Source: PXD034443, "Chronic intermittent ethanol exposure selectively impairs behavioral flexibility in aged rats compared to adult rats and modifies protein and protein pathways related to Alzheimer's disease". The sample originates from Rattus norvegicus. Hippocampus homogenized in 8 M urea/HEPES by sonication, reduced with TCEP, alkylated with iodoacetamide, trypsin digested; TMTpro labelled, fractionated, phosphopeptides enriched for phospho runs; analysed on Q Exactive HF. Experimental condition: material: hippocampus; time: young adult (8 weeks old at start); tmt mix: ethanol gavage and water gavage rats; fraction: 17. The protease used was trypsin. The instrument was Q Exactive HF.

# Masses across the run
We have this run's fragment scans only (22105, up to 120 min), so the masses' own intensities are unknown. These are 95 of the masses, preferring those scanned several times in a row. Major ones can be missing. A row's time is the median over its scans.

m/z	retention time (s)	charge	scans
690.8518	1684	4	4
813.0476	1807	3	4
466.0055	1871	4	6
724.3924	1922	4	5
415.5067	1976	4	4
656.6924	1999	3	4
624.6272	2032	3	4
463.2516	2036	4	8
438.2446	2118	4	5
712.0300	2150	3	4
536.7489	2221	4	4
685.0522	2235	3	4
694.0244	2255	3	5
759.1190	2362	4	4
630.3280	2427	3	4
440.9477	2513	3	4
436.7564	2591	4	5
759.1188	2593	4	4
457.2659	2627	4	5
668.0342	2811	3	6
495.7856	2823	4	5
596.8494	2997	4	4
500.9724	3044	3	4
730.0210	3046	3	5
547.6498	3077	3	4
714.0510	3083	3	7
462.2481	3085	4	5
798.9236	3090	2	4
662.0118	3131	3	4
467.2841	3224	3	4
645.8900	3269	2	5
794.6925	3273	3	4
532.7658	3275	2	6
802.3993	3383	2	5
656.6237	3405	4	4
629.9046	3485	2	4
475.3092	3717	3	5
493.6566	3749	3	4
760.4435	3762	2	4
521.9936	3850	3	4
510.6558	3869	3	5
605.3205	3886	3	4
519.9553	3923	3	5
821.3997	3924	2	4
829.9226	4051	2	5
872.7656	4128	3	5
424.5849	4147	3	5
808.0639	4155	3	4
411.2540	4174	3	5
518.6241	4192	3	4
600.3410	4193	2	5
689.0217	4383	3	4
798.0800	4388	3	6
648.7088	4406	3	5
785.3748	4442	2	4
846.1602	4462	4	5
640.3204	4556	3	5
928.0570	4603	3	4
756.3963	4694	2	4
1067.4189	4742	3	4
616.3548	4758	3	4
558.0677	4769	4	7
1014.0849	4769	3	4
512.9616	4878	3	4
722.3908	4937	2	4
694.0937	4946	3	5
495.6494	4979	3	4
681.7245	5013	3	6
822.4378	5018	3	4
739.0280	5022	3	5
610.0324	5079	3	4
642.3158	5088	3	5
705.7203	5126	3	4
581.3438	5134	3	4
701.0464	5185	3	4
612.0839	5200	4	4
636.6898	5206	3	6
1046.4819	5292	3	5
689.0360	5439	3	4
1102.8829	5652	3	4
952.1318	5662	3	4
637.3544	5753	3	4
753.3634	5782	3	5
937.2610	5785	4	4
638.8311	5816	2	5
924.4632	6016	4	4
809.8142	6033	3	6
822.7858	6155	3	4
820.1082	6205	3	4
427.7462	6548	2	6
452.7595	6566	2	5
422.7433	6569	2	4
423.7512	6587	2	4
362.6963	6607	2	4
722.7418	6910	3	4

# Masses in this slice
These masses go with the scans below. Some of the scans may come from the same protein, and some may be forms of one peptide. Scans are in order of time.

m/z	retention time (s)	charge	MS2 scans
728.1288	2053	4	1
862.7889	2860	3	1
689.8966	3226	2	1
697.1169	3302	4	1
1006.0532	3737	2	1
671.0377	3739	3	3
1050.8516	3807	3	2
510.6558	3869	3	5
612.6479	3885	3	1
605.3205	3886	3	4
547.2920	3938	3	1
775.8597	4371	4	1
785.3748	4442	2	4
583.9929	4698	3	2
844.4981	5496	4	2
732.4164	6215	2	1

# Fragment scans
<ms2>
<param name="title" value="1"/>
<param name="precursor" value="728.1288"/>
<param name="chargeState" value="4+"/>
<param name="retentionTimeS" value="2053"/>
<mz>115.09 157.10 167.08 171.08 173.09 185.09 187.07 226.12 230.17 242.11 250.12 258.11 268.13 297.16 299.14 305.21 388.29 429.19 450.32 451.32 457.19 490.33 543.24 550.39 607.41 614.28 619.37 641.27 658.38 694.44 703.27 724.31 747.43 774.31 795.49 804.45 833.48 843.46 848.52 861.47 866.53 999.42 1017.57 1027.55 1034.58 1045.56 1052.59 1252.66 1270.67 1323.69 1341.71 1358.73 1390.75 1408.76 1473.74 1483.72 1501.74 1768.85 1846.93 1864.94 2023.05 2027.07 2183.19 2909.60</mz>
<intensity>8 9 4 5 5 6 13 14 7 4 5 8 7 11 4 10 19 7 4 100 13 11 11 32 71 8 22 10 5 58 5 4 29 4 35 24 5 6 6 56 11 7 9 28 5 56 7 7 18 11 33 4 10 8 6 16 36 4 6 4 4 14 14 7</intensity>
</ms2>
What it could be:
#1 K[+304.2071]GEQGGPSPQAC[+57.0215]PSTAGEATSGVK[+304.2071]: 0.95
Source protein: Translation initiation factor eIF2B subunit delta (Eif2b4, Q63186)
Interpreted peaks:
- 157.10: internal-GV
- 167.08: internal-PS-H2O
- 173.09: internal-TA
- 185.09: internal-PS
- 187.07: internal-GE
- 226.12: internal-PQ
- 242.11: internal-GPS
- 258.11: internal-EQ
- 297.16: internal-PQA
- 299.14: internal-GGPS
- 305.21: cleaved tag
- 451.32: y1
- 457.19: internal-PQAC[+57.0215]
- 490.33: b2
- 543.24: internal-PSTAGE
- 550.39: y2
- 607.41: y3
- 619.37: b3
- 641.27: internal-PSPQAC[+57.0215]
- 694.44: y4
- 747.43: b4
- 795.49: y5
- 804.45: b5
- 833.48: a6
- 843.46: b6-H2O
- 848.52: y6-H2O
- 861.47: b6
- 866.53: y6
- 1017.57: a8
- 1027.55: b8-H2O
- 1034.58: y8-H2O
- 1045.56: b8
- 1052.59: y8
- 1252.66: b10-H2O
- 1270.67: b10
- 1323.69: b11-H2O
- 1341.71: b11
- 1390.75: y12-H2O
- 1408.76: y12
- 1473.74: a12
- 1483.72: b12-H2O
- 1501.74: b12
- 1768.85: b15-H2O
- 1846.93: y16-H2O
- 1864.94: y16

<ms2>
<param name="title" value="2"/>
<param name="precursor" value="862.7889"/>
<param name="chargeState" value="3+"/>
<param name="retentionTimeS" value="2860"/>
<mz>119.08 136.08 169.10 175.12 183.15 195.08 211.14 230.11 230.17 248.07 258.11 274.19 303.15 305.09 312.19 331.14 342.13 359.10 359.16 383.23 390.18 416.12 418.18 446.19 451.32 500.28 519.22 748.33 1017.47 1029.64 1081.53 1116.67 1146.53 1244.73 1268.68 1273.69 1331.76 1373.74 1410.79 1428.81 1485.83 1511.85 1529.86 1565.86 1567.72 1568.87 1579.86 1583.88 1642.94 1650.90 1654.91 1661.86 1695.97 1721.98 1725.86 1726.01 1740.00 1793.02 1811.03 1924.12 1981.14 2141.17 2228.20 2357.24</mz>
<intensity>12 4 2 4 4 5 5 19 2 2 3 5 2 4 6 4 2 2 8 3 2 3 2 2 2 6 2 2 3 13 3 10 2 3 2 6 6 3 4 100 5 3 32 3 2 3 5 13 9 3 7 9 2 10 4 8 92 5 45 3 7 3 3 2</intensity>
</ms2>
What it could be:
#1 TQESC[+57.0215]GIAPLTPSQSPK[+304.2071]PEVR: 0.99
Source protein: Heat shock protein family A (Hsp70) member 12B (Hspa12b, A0A8I5Y935)
Interpreted peaks:
- 169.10: internal-AP
- 175.12: y1
- 183.15: internal-PL-CO
- 211.14: internal-PL
- 230.11: b2
- 248.07: internal-SC[+57.0215]
- 258.11: internal-QE
- 274.19: y2
- 305.09: internal-SC[+57.0215]G
- 312.19: internal-PLT
- 331.14: internal-C[+57.0215]GI
- 342.13: b3-NH3
- 359.16: b3
- 383.23: internal-APLT
- 418.18: internal-SC[+57.0215]GI
- 446.19: b4
- 500.28: y4
- 1029.64: y6
- 1116.67: y7
- 1244.73: y8
- 1331.76: y9
- 1410.79: y10-H2O
- 1428.81: y10
- 1511.85: y11-H2O
- 1529.86: y11
- 1642.94: y12
- 1721.98: y13-H2O
- 1740.00: y13
- 1793.02: y14-H2O
- 1811.03: y14
- 1924.12: y15
- 1981.14: y16
- 2141.17: y17
- 2228.20: y18
- 2357.24: y19

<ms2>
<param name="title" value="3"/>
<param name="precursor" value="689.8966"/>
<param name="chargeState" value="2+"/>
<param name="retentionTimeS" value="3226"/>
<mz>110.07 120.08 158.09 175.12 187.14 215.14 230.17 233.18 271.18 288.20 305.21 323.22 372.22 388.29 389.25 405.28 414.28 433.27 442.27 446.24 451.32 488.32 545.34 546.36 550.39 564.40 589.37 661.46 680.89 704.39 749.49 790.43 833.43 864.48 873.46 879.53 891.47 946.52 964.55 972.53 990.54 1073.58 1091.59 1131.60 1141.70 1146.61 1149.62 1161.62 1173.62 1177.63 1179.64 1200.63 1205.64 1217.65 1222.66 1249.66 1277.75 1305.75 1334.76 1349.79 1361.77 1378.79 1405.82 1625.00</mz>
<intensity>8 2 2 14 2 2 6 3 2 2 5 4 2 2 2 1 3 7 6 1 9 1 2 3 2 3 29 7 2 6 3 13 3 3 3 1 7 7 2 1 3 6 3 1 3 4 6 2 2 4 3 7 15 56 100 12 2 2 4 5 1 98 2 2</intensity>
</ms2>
What it could be:
#1 [+304.2071]-QLEDTVTLR: 0.99
Source protein: Serine/threonine-protein kinase MRCK beta (Cdc42bpb, Q7TT49)
Interpreted peaks:
- 158.09: y1-NH3
- 175.12: y1
- 271.18: y2-NH3
- 288.20: y2
- 305.21: cleaved tag
- 372.22: y3-NH3
- 389.25: y3
- 405.28: a1
- 433.27: b1
- 488.32: y4
- 546.36: b2
- 589.37: y5
- 680.89: precursor-H2O^2
- 704.39: y6
- 790.43: b4
- 833.43: y7
- 873.46: b5-H2O
- 891.47: b5
- 946.52: y8
- 972.53: b6-H2O
- 990.54: b6
- 1073.58: b7-H2O
- 1091.59: b7
- 1378.79: precursor

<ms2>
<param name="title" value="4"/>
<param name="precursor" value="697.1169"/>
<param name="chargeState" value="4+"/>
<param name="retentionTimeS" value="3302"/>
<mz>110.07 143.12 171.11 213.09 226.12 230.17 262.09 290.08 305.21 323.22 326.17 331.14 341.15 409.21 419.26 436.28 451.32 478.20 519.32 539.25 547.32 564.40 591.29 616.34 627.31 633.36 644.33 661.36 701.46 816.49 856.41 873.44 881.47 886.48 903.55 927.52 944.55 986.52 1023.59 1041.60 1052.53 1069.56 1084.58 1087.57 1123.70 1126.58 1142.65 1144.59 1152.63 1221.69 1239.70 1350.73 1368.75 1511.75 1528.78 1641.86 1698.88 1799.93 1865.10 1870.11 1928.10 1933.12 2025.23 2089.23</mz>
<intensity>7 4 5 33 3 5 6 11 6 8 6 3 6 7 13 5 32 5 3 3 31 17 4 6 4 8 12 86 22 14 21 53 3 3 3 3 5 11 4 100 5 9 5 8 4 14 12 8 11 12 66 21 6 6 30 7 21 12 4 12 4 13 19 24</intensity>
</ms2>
What it could be:
#1 [+304.2071]-NQNPDLTGLC[+57.0215]EPTPQDHIK[+304.2071]: 0.99
Source protein: E3 ubiquitin-protein ligase CBL (Cbl, A0A8I6G3R2)
Interpreted peaks:
- 110.07: imm H
- 143.12: internal-GL-CO
- 171.11: internal-GL
- 213.09: internal-PD
- 226.12: internal-PQ
- 262.09: internal-C[+57.0215]E-CO
- 290.08: internal-C[+57.0215]E
- 305.21: cleaved tag
- 326.17: internal-PDL
- 331.14: internal-GLC[+57.0215]
- 341.15: internal-PQD
- 419.26: b1
- 451.32: y1
- 478.20: internal-PQDH
- 519.32: a2
- 539.25: internal-PTPQD
- 547.32: b2
- 564.40: y2
- 591.29: internal-PQDHI
- 633.36: a3
- 644.33: b3-NH3
- 661.36: b3
- 701.46: y3
- 816.49: y4
- 856.41: b5-NH3
- 873.44: b5
- 927.52: y5-NH3
- 944.55: y5
- 986.52: b6
- 1023.59: y6-H2O
- 1041.60: y6
- 1069.56: b7-H2O
- 1087.57: b7
- 1126.58: b8-H2O
- 1142.65: y7
- 1144.59: b8
- 1221.69: y8-H2O
- 1239.70: y8
- 1350.73: y9-H2O
- 1368.75: y9
- 1511.75: y10-NH3
- 1528.78: y10
- 1641.86: y11
- 1698.88: y12
- 1799.93: y13

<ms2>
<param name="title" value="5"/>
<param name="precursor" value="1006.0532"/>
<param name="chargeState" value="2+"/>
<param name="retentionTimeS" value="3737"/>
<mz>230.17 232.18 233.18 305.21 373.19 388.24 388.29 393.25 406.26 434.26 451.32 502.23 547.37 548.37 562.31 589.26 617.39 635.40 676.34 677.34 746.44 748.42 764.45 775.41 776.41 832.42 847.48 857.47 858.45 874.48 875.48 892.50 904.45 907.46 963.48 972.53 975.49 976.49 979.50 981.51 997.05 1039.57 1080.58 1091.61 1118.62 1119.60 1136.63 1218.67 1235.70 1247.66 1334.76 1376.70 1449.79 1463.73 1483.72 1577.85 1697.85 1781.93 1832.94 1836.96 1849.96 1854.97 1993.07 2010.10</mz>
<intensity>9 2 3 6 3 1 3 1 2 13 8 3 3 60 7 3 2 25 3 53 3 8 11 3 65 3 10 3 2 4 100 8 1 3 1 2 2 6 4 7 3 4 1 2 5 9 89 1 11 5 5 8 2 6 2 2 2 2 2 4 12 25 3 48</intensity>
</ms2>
What it could be:
#1 [+304.2071]-EQDVVPFQESPK[+304.2071]: 0.99
Source protein: SH3 and multiple ankyrin repeat domains protein 1 (Shank1, Q9WV48)
Interpreted peaks:
- 305.21: cleaved tag
- 373.19: internal-PFQ
- 406.26: a1
- 434.26: b1
- 451.32: y1
- 502.23: internal-PFQE
- 548.37: y2
- 562.31: b2
- 589.26: internal-PFQES
- 617.39: y3-H2O
- 635.40: y3
- 677.34: b3
- 746.44: y4-H2O
- 748.42: a4
- 764.45: y4
- 776.41: b4
- 847.48: a5
- 857.47: b5-H2O
- 858.45: b5-NH3
- 875.48: b5
- 892.50: y5
- 972.53: b6
- 997.05: precursor-H2O^2
- 1039.57: y6
- 1091.61: a7
- 1118.62: y7-H2O
- 1119.60: b7
- 1136.63: y7
- 1218.67: y8-NH3
- 1235.70: y8
- 1247.66: b8
- 1334.76: y9
- 1376.70: b9
- 1449.79: y10
- 1463.73: b10
- 1577.85: y11

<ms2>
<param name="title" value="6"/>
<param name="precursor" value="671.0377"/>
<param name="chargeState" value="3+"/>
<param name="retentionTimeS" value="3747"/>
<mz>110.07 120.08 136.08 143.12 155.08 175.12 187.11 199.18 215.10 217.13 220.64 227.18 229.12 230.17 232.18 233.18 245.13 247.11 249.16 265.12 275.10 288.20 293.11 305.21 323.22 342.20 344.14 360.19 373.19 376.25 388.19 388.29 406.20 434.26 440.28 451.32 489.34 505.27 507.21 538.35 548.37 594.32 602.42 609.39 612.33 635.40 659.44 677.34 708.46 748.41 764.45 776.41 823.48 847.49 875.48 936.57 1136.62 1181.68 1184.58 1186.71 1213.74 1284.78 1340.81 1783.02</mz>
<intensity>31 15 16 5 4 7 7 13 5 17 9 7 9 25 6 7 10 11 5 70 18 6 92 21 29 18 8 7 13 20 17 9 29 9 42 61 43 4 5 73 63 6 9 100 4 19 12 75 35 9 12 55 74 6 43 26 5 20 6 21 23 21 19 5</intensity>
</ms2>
The same neutral mass as scan 5, in a different charge state and at about the same time. Recurring here: that scan's b3, b4, b5, y1, y2, y3, y4 and y7.
What it could be:
#1 [+304.2071]-EQDVVPFQESPK[+304.2071]: 0.99
Source protein: SH3 and multiple ankyrin repeat domains protein 1 (Shank1, Q9WV48)
Interpreted peaks:
- 120.08: imm F
- 305.21: cleaved tag
- 373.19: internal-PFQ
- 434.26: b1
- 451.32: y1
- 548.37: y2
- 635.40: y3
- 677.34: b3
- 748.41: a4
- 764.45: y4
- 776.41: b4
- 847.49: a5
- 875.48: b5
- 1136.62: y7

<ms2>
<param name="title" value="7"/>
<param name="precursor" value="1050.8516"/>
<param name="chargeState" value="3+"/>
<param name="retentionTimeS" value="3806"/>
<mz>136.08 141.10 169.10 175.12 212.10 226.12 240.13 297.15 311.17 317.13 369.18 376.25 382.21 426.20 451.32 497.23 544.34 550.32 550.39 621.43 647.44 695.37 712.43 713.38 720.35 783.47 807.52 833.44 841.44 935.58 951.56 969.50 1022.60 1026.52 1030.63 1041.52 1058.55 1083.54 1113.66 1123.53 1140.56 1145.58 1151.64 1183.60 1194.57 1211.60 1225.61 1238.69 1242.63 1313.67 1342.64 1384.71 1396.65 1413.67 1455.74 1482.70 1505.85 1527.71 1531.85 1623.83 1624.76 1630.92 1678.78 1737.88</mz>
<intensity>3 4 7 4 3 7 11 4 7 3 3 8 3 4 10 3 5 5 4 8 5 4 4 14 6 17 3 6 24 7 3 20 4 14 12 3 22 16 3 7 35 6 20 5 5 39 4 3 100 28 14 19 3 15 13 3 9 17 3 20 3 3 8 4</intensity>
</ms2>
What it could be:
#1 [+304.2071]-ASSYQQGGGAMANPAAAAPSPQLSSEIER: 0.99
Source protein: E3 ubiquitin-protein ligase CBL (Cbl, A0A8I6G3R2)
Interpreted peaks:
- 136.08: imm Y
- 141.10: internal-PA-CO
- 169.10: internal-PA
- 175.12: y1
- 212.10: internal-NP
- 226.12: internal-PQ
- 240.13: internal-PAA
- 311.17: internal-PAAA
- 317.13: internal-MAN
- 376.25: b1
- 382.21: internal-PAAAA
- 550.32: b3
- 695.37: b4-H2O
- 713.38: b4
- 720.35: y6
- 833.44: y7
- 841.44: b5
- 969.50: b6
- 1026.52: b7
- 1041.52: y9-NH3
- 1058.55: y9
- 1083.54: b8
- 1123.53: b9-NH3
- 1140.56: b9
- 1145.58: y10
- 1183.60: a10
- 1194.57: b10-NH3
- 1211.60: b10
- 1225.61: y11-NH3
- 1242.63: y11
- 1313.67: y12
- 1342.64: b11
- 1384.71: y13
- 1396.65: b12-NH3
- 1413.67: b12
- 1455.74: y14
- 1527.71: b13
- 1623.83: y16
- 1624.76: b14
- 1678.78: b15-NH3
- 1737.88: y17

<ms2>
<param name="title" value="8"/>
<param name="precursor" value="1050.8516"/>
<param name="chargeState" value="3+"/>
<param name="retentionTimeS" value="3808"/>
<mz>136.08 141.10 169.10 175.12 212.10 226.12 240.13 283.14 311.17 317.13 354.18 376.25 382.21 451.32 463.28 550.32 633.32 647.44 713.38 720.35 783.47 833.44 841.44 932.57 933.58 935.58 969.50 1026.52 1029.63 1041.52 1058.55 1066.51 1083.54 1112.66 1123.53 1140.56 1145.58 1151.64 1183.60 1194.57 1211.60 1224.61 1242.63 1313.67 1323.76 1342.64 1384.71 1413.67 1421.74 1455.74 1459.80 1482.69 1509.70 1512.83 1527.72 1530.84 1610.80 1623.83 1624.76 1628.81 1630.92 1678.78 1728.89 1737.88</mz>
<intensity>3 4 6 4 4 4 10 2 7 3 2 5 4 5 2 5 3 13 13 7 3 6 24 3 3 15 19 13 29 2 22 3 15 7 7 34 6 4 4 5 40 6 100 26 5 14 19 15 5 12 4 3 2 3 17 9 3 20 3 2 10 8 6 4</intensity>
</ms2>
Same precursor as scan 7 and at about the same time. Recurring here: scan 7's y9, y10, y11, y12, y13, y14, y16 and y17.
What it could be:
#1 [+304.2071]-ASSYQQGGGAMANPAAAAPSPQLSSEIER: 0.99
Source protein: E3 ubiquitin-protein ligase CBL (Cbl, A0A8I6G3R2)
Interpreted peaks:
- 136.08: imm Y
- 141.10: internal-PA-CO
- 169.10: internal-PA
- 175.12: y1
- 212.10: internal-NP
- 226.12: internal-PQ
- 240.13: internal-PAA
- 283.14: internal-ANP
- 311.17: internal-PAAA
- 317.13: internal-MAN
- 354.18: internal-ANPA
- 376.25: b1
- 382.21: internal-PAAAA
- 463.28: b2
- 550.32: b3
- 633.32: y5
- 713.38: b4
- 720.35: y6
- 833.44: y7
- 841.44: b5
- 969.50: b6
- 1026.52: b7
- 1041.52: y9-NH3
- 1058.55: y9
- 1066.51: b8-NH3
- 1083.54: b8
- 1123.53: b9-NH3
- 1140.56: b9
- 1145.58: y10
- 1183.60: a10
- 1194.57: b10-NH3
- 1211.60: b10
- 1224.61: y11-H2O
- 1242.63: y11
- 1313.67: y12
- 1342.64: b11
- 1384.71: y13
- 1413.67: b12
- 1455.74: y14
- 1509.70: b13-H2O
- 1527.72: b13
- 1623.83: y16
- 1624.76: b14
- 1678.78: b15-NH3
- 1737.88: y17

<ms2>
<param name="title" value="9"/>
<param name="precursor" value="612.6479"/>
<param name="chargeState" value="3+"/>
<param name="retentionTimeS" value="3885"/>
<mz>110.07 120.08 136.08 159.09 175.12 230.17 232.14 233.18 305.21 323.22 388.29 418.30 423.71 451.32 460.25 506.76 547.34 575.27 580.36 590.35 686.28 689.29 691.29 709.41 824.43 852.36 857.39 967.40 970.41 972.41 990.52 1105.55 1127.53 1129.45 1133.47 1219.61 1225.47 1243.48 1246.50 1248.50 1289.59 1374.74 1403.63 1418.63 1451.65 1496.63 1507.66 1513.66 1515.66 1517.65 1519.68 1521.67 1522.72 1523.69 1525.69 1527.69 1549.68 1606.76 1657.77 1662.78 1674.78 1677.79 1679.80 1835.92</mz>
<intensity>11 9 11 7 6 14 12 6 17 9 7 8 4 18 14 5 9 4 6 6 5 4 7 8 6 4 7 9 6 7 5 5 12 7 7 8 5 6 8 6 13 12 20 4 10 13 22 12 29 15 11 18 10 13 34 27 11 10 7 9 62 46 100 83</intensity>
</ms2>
What it could be:
#1 [+304.2071]-LEWAADDEEK[+304.2071] + a sodium ion in place of a proton (+21.982 Da) (site open): 0.40
#2 anything else: 0.60
Source protein: Pleckstrin and Sec7 domain containing 3 (Psd3, A0A8I5Y8H6), if the peptide is right
Interpreted peaks:
- 159.09: imm W
- 305.21: cleaved tag
- 418.30: b1
- 423.71: y4^2
- 451.32: y1
- 547.34: b2
- 580.36: y2
- 709.41: y3
- 990.52: b6
- 1127.53: b7
- 1289.59: y8
- 1418.63: y9
- 1835.92: precursor

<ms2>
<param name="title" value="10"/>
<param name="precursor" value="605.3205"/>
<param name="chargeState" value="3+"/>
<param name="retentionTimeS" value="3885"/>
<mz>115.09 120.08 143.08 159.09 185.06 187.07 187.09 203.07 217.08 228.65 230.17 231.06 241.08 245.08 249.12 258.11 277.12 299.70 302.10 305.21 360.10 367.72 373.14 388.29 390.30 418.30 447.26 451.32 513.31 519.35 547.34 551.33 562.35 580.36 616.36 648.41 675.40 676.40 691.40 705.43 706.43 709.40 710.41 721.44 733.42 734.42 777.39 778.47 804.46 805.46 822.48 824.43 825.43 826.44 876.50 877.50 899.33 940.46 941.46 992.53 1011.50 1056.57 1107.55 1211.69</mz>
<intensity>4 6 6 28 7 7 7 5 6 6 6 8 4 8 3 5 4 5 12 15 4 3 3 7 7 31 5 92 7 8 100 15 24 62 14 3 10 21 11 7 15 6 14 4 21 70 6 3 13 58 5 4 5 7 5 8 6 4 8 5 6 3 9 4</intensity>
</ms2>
What it could be:
#1 [+304.2071]-LEWAADDEEK[+304.2071]: 0.99
Source protein: Pleckstrin and Sec7 domain containing 3 (Psd3, A0A8I5Y8H6)
Interpreted peaks:
- 115.09: internal-AA-CO
- 143.08: internal-AA
- 159.09: imm W
- 187.07: internal-AD
- 203.07: internal-DD-CO
- 217.08: internal-DE-CO
- 231.06: internal-DD
- 245.08: internal-DE
- 258.11: internal-AAD
- 302.10: internal-ADD
- 305.21: cleaved tag
- 360.10: internal-DDE
- 373.14: internal-AADD
- 390.30: a1
- 418.30: b1
- 451.32: y1
- 519.35: a2
- 547.34: b2
- 562.35: y2-H2O
- 580.36: y2
- 691.40: y3-H2O
- 705.43: a3
- 709.40: y3
- 733.42: b3
- 804.46: b4
- 824.43: y4

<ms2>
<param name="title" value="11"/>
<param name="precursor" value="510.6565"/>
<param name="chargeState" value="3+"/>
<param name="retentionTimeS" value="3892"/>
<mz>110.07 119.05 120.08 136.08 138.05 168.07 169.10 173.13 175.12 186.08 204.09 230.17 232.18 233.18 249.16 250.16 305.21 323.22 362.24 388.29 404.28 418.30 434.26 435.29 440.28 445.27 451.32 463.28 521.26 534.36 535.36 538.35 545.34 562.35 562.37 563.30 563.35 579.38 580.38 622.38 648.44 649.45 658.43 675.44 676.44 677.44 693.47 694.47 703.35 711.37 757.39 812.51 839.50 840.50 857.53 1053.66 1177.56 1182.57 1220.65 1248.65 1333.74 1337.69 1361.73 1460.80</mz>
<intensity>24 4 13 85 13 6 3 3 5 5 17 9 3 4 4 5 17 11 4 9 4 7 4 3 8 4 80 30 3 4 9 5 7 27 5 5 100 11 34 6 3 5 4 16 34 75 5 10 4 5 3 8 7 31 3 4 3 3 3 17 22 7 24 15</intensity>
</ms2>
What it could be:
#1 [+304.2071]-GTVLYLQK[+304.2071]: 0.99
Source protein: Pleckstrin and Sec7 domain containing 3 (Psd3, A0A8I5Y8H6)
Interpreted peaks:
- 136.08: imm Y
- 305.21: cleaved tag
- 362.24: b1
- 435.29: a2
- 445.27: b2-H2O
- 451.32: y1
- 463.28: b2
- 534.36: a3
- 562.35: b3
- 579.38: y2
- 675.44: b4

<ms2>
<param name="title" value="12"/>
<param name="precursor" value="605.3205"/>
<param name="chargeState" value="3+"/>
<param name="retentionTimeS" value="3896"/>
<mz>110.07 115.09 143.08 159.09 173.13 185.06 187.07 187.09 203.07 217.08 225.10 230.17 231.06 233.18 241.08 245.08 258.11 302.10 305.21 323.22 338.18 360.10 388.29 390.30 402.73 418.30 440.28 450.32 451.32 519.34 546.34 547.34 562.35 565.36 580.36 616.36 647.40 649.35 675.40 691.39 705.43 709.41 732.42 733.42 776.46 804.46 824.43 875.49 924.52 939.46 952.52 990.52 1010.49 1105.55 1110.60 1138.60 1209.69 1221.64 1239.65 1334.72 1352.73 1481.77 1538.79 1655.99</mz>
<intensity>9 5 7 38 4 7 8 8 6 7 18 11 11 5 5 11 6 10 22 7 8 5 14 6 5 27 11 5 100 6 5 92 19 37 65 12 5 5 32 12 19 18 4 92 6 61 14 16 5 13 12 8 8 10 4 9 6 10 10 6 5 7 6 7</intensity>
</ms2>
Same precursor as scan 10 and at about the same time. Recurring here: scan 10's b1, b2, b3, b4, y1, y2, y3 and y4.
What it could be:
#1 [+304.2071]-LEWAADDEEK[+304.2071]: 0.99
Source protein: Pleckstrin and Sec7 domain containing 3 (Psd3, A0A8I5Y8H6)
Interpreted peaks:
- 115.09: internal-AA-CO
- 143.08: internal-AA
- 159.09: imm W
- 187.07: internal-AD
- 203.07: internal-DD-CO
- 217.08: internal-DE-CO
- 231.06: internal-DD
- 245.08: internal-DE
- 258.11: internal-AAD
- 302.10: internal-ADD
- 305.21: cleaved tag
- 360.10: internal-DDE
- 390.30: a1
- 418.30: b1
- 451.32: y1
- 519.34: a2
- 547.34: b2
- 562.35: y2-H2O
- 580.36: y2
- 691.39: y3-H2O
- 705.43: a3
- 709.41: y3
- 733.42: b3
- 776.46: a4
- 804.46: b4
- 824.43: y4
- 875.49: b5
- 939.46: y5
- 990.52: b6
- 1010.49: y6
- 1105.55: b7

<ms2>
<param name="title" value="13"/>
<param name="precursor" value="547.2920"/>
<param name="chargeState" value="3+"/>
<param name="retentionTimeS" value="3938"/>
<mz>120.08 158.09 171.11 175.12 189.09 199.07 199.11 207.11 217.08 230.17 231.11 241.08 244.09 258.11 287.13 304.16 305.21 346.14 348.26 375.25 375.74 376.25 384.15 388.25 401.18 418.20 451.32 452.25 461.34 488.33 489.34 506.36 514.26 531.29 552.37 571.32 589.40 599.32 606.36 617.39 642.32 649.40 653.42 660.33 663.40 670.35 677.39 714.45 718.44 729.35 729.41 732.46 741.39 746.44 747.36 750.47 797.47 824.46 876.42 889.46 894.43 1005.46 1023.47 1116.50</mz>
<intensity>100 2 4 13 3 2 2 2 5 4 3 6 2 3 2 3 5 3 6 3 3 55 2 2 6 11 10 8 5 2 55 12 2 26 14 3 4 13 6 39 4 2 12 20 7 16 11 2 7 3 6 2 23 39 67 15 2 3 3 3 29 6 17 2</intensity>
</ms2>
What it could be:
#1 [+304.2071]-ALQEFSELNER: 0.99
Source protein: Serine/threonine-protein kinase MRCK beta (Cdc42bpb, Q7TT49)
Interpreted peaks:
- 120.08: imm F
- 158.09: y1-NH3
- 175.12: y1
- 189.09: internal-SE-CO
- 199.07: internal-SE-H2O
- 217.08: internal-SE
- 244.09: internal-NE
- 258.11: internal-QE
- 287.13: y2-NH3
- 304.16: y2
- 305.21: cleaved tag
- 348.26: a1
- 376.25: b1
- 401.18: y3-NH3
- 418.20: y3
- 461.34: a2
- 489.34: b2
- 514.26: y4-NH3
- 531.29: y4
- 589.40: a3
- 617.39: b3
- 642.32: y5-H2O
- 660.33: y5
- 718.44: a4
- 729.35: y6-H2O
- 729.41: b4-NH3
- 746.44: b4
- 747.36: y6
- 876.42: y7-H2O
- 894.43: y7
- 1005.46: y8-H2O
- 1023.47: y8
Looks chimeric with: [+304.2071]-M[+15.9949]FAAFPTTK[+304.2071] [z=3] - y1 451.32, y2 552.37, b2 599.32, y3 653.42, b3 670.35, b4 741.39, y4 750.47

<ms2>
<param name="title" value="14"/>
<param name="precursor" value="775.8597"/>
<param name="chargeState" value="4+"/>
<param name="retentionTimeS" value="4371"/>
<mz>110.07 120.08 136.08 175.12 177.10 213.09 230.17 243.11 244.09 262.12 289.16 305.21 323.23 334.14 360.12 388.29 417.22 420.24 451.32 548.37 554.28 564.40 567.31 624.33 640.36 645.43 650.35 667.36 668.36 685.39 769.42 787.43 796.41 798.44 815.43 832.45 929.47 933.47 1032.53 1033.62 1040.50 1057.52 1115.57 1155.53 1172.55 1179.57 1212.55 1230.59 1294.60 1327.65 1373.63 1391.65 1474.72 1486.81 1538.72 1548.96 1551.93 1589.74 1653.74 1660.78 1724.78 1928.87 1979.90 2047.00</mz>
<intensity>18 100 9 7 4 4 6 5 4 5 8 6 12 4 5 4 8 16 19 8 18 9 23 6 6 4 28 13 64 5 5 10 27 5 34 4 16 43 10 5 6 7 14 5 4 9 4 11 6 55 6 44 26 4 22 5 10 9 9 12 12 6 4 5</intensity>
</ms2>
What it could be:
#1 [+304.2071]-DFTFNQDGFADFPDM[+15.9949]VHELHQGGR: 0.99
Source protein: Lysosomal alpha-glucosidase (Gaa, Q6P7A9)
Interpreted peaks:
- 110.07: imm H
- 120.08: imm F
- 175.12: y1
- 213.09: internal-PD
- 243.11: internal-NQ
- 244.09: internal-QD
- 262.12: internal-FN
- 289.16: y3
- 305.21: cleaved tag
- 334.14: internal-FAD
- 360.12: internal-PDM[+15.9949]
- 417.22: y4
- 420.24: b1
- 554.28: y5
- 567.31: b2
- 640.36: a3
- 650.35: b3-H2O
- 667.36: y6
- 668.36: b3
- 787.43: a4
- 796.41: y7
- 815.43: b4
- 929.47: b5
- 933.47: y8
- 1032.53: y9
- 1040.50: b6-NH3
- 1057.52: b6
- 1115.57: y10-CH4SO
- 1155.53: b7-NH3
- 1172.55: b7
- 1179.57: y10
- 1212.55: b8-NH3
- 1230.59: y11-CH4SO
- 1294.60: y11
- 1327.65: y12-CH4SO
- 1373.63: y12-H2O
- 1391.65: y12
- 1474.72: y13-CH4SO
- 1538.72: y13
- 1589.74: y14-CH4SO
- 1653.74: y14
- 1660.78: y15-CH4SO
- 1724.78: y15
- 1928.87: y17
- 1979.90: y18-CH4SO

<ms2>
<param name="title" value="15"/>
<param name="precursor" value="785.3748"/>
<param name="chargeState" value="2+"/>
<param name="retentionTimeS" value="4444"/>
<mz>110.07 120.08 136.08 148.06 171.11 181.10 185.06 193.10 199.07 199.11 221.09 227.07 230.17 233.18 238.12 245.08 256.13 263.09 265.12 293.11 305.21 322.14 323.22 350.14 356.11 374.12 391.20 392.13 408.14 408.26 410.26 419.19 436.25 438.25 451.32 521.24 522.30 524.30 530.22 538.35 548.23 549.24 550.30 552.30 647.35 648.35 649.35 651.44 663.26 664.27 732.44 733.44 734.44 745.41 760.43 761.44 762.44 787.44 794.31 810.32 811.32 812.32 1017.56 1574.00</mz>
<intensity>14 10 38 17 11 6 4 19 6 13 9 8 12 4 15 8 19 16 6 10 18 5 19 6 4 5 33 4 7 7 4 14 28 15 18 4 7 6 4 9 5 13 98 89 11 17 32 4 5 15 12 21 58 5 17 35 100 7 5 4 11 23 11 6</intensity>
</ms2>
What it could be: not identified

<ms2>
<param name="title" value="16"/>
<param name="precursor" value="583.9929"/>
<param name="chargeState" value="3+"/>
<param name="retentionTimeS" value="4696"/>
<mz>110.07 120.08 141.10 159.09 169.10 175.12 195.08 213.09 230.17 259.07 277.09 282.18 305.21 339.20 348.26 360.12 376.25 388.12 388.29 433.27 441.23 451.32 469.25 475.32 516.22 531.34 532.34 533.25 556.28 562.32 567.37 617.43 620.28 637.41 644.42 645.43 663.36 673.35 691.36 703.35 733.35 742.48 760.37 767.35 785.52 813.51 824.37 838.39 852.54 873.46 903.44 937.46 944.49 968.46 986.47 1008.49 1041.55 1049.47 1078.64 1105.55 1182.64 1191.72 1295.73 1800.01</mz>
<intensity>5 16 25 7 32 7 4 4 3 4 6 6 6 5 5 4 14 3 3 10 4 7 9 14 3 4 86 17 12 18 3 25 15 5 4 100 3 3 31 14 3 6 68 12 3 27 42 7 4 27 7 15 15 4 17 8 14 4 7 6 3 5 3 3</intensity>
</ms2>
What it could be:
#1 [+304.2071]-AVGIPALGFSPM[+15.9949]NR: 0.99
Source protein: Aminoacylase-1A (Acy1a, Q6AYS7) (or a close relative)
Interpreted peaks:
- 120.08: imm F
- 141.10: internal-PA-CO
- 169.10: internal-PA
- 175.12: y1
- 282.18: internal-IPA
- 305.21: cleaved tag
- 339.20: internal-GIPA
- 348.26: a1
- 376.25: b1
- 469.25: y4-CH4SO
- 475.32: b2
- 516.22: y4-NH3
- 532.34: b3
- 533.25: y4
- 556.28: y5-CH4SO
- 617.43: a4
- 620.28: y5
- 645.43: b4
- 703.35: y6-CH4SO
- 742.48: b5
- 760.37: y7-CH4SO
- 767.35: y6
- 785.52: a6
- 813.51: b6
- 824.37: y7
- 873.46: y8-CH4SO
- 937.46: y8
- 944.49: y9-CH4SO
- 1008.49: y9
- 1041.55: y10-CH4SO
- 1105.55: y10

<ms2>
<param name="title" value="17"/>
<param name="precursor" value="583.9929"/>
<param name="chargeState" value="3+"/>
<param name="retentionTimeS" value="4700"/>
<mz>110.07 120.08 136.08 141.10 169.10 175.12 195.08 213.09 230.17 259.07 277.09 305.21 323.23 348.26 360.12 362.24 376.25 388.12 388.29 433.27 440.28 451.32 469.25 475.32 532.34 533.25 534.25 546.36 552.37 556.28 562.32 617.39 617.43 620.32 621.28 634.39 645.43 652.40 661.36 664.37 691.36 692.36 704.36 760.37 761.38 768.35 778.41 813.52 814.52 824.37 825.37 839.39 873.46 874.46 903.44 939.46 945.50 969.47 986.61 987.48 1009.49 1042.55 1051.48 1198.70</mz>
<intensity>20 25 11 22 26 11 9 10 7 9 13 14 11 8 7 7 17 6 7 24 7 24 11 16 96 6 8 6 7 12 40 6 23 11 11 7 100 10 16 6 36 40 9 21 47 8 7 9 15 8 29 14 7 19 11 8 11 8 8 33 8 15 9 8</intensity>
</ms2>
The same precursor as scan 16 and at about the same time. The peaks in common include scan 16's b1, b2, b3, b4, b6, y1, y4 and y7.
What it could be:
#1 [+304.2071]-AVGIPALGFSPM[+15.9949]NR: 0.99
Source protein: Aminoacylase-1A (Acy1a, Q6AYS7) (or a close relative)
Interpreted peaks:
- 120.08: imm F
- 175.12: y1
- 305.21: cleaved tag
- 348.26: a1
- 376.25: b1
- 469.25: y4-CH4SO
- 475.32: b2
- 532.34: b3
- 533.25: y4
- 556.28: y5-CH4SO
- 617.43: a4
- 645.43: b4
- 760.37: y7-CH4SO
- 813.52: b6
- 824.37: y7
- 873.46: y8-CH4SO

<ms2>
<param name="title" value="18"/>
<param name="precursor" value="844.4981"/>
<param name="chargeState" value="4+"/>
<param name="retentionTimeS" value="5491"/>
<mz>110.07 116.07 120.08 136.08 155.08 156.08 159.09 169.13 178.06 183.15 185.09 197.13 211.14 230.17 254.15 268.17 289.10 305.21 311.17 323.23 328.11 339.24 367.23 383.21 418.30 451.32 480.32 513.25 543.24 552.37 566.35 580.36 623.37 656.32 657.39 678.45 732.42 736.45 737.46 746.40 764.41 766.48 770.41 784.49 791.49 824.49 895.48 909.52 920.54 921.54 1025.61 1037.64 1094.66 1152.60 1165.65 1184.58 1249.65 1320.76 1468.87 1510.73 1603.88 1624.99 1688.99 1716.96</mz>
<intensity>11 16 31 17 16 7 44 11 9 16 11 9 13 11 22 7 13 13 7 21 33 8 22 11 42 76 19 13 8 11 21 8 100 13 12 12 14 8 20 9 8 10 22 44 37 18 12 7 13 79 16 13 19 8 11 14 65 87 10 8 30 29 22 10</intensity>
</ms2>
What it could be:
#1 [+304.2071]-LPPTAPGVGPLLLQLGPEPPTPHPGVSK[+304.2071]: 0.90
Source protein: SH3 and multiple ankyrin repeat domains protein 1 (Shank1, Q9WV48)
Interpreted peaks:
- 110.07: imm H
- 254.15: internal-PGV
- 268.17: internal-GPL
- 305.21: cleaved tag
- 311.17: internal-PGVG
- 367.23: internal-VGPL
- 418.30: b1
- 451.32: y1
- 766.48: b5-H2O
- 784.49: b5
- 791.49: y5
- 1025.61: y7
- 1037.64: b8
- 1094.66: b9
- 1320.76: y10
- 1603.88: y13
- 1716.96: y14

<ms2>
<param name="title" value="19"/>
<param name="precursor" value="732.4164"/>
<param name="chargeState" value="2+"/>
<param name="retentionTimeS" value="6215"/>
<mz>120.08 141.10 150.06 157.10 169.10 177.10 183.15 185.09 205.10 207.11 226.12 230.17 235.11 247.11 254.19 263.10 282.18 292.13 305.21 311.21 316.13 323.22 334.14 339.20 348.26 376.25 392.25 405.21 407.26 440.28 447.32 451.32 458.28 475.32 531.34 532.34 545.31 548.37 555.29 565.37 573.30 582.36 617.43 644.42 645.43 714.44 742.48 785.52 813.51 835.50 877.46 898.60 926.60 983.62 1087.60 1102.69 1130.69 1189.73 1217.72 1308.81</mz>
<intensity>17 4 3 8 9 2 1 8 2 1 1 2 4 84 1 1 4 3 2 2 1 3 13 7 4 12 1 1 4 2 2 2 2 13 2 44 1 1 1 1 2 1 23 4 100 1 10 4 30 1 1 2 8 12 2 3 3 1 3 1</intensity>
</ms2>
Against scan 16, the neutral mass is about 286.14 Da lighter. The peaks in common include that scan's b1, b2, b3, b4, b5 and b6. Moved by the same mass: that scan's y4 to 247.11 (y2 here), y5 to 334.14 (y3 here).
What it could be:
#1 [+304.2071]-AVGIPALGFSPM: 0.99
Source protein: Aminoacylase-1A (Acy1a, Q6AYS7) (or a close relative)
Interpreted peaks:
- 120.08: imm F
- 141.10: internal-PA-CO
- 150.06: y1
- 157.10: internal-VG
- 169.10: internal-PA
- 177.10: internal-GF-CO
- 185.09: internal-SP
- 205.10: internal-GF
- 207.11: internal-FS-CO
- 235.11: internal-FS
- 247.11: y2
- 282.18: internal-IPA
- 292.13: internal-GFS
- 305.21: cleaved tag
- 316.13: y3-H2O
- 334.14: y3
- 339.20: internal-GIPA
- 348.26: a1
- 376.25: b1
- 405.21: internal-LGFS
- 447.32: a2
- 475.32: b2
- 532.34: b3
- 573.30: internal-PALGFS
- 617.43: a4
- 645.43: b4
- 742.48: b5
- 785.52: a6
- 813.51: b6
- 898.60: a7
- 926.60: b7
- 983.62: b8
- 1102.69: a9
- 1130.69: b9
- 1189.73: a10
- 1217.72: b10

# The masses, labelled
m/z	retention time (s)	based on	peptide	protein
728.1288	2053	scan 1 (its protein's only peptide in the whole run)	K[+304.2071]GEQGGPSPQAC[+57.0215]PSTAGEATSGVK[+304.2071]	Eif2b4 (rests on one peptide)
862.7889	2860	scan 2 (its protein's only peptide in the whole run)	TQESC[+57.0215]GIAPLTPSQSPK[+304.2071]PEVR	Hspa12b (rests on one peptide)
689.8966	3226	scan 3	[+304.2071]-QLEDTVTLR	Cdc42bpb
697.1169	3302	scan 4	[+304.2071]-NQNPDLTGLC[+57.0215]EPTPQDHIK[+304.2071]	Cbl
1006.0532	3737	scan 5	[+304.2071]-EQDVVPFQESPK[+304.2071]	Shank1
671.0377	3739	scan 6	[+304.2071]-EQDVVPFQESPK[+304.2071]	Shank1
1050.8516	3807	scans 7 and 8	[+304.2071]-ASSYQQGGGAMANPAAAAPSPQLSSEIER	Cbl
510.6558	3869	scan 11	[+304.2071]-GTVLYLQK[+304.2071]	Psd3
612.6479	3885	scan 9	[+304.2071]-LEWAADDEEK[+304.2071] plus a sodium ion in place of a proton (+21.982 Da), site not determined (only a guess)	Psd3, if the peptide is right
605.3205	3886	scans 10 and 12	[+304.2071]-LEWAADDEEK[+304.2071]	Psd3
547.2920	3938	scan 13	[+304.2071]-ALQEFSELNER	Cdc42bpb
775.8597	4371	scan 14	[+304.2071]-DFTFNQDGFADFPDM[+15.9949]VHELHQGGR	Gaa
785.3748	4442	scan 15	not assigned	-
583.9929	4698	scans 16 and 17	[+304.2071]-AVGIPALGFSPM[+15.9949]NR	Acy1a (or a close relative)
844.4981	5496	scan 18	[+304.2071]-LPPTAPGVGPLLLQLGPEPPTPHPGVSK[+304.2071]	Shank1
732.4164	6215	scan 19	[+304.2071]-AVGIPALGFSPM	Acy1a (or a close relative)

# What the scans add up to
- Scans 3 and 13: 2 peptides of Serine/threonine-protein kinase MRCK beta (Cdc42bpb, Q7TT49). These scans cover residues 510-518 and 573-583 of its 1713 residues.
- Scans 4, 7 and 8: 2 peptides of E3 ubiquitin-protein ligase CBL (Cbl, A0A8I6G3R2). These scans cover residues 343-361 and 843-871 of its 914 residues.
- Scans 5, 6 and 18: 2 peptides of SH3 and multiple ankyrin repeat domains protein 1 (Shank1, Q9WV48). These scans cover residues 404-415 and 1454-1481 of its 2167 residues.
- Scans 10, 11 and 12: 2 peptides of Pleckstrin and Sec7 domain containing 3 (Psd3, A0A8I5Y8H6). These scans cover residues 984-993 and 1069-1076 of its 1296 residues. Scan 9 may belong here too.
- Scans 16, 17 and 19: 2 peptides of Aminoacylase-1A (Acy1a, Q6AYS7). These scans cover residues 354-367 of its 408 residues. Each could also come from a close relative.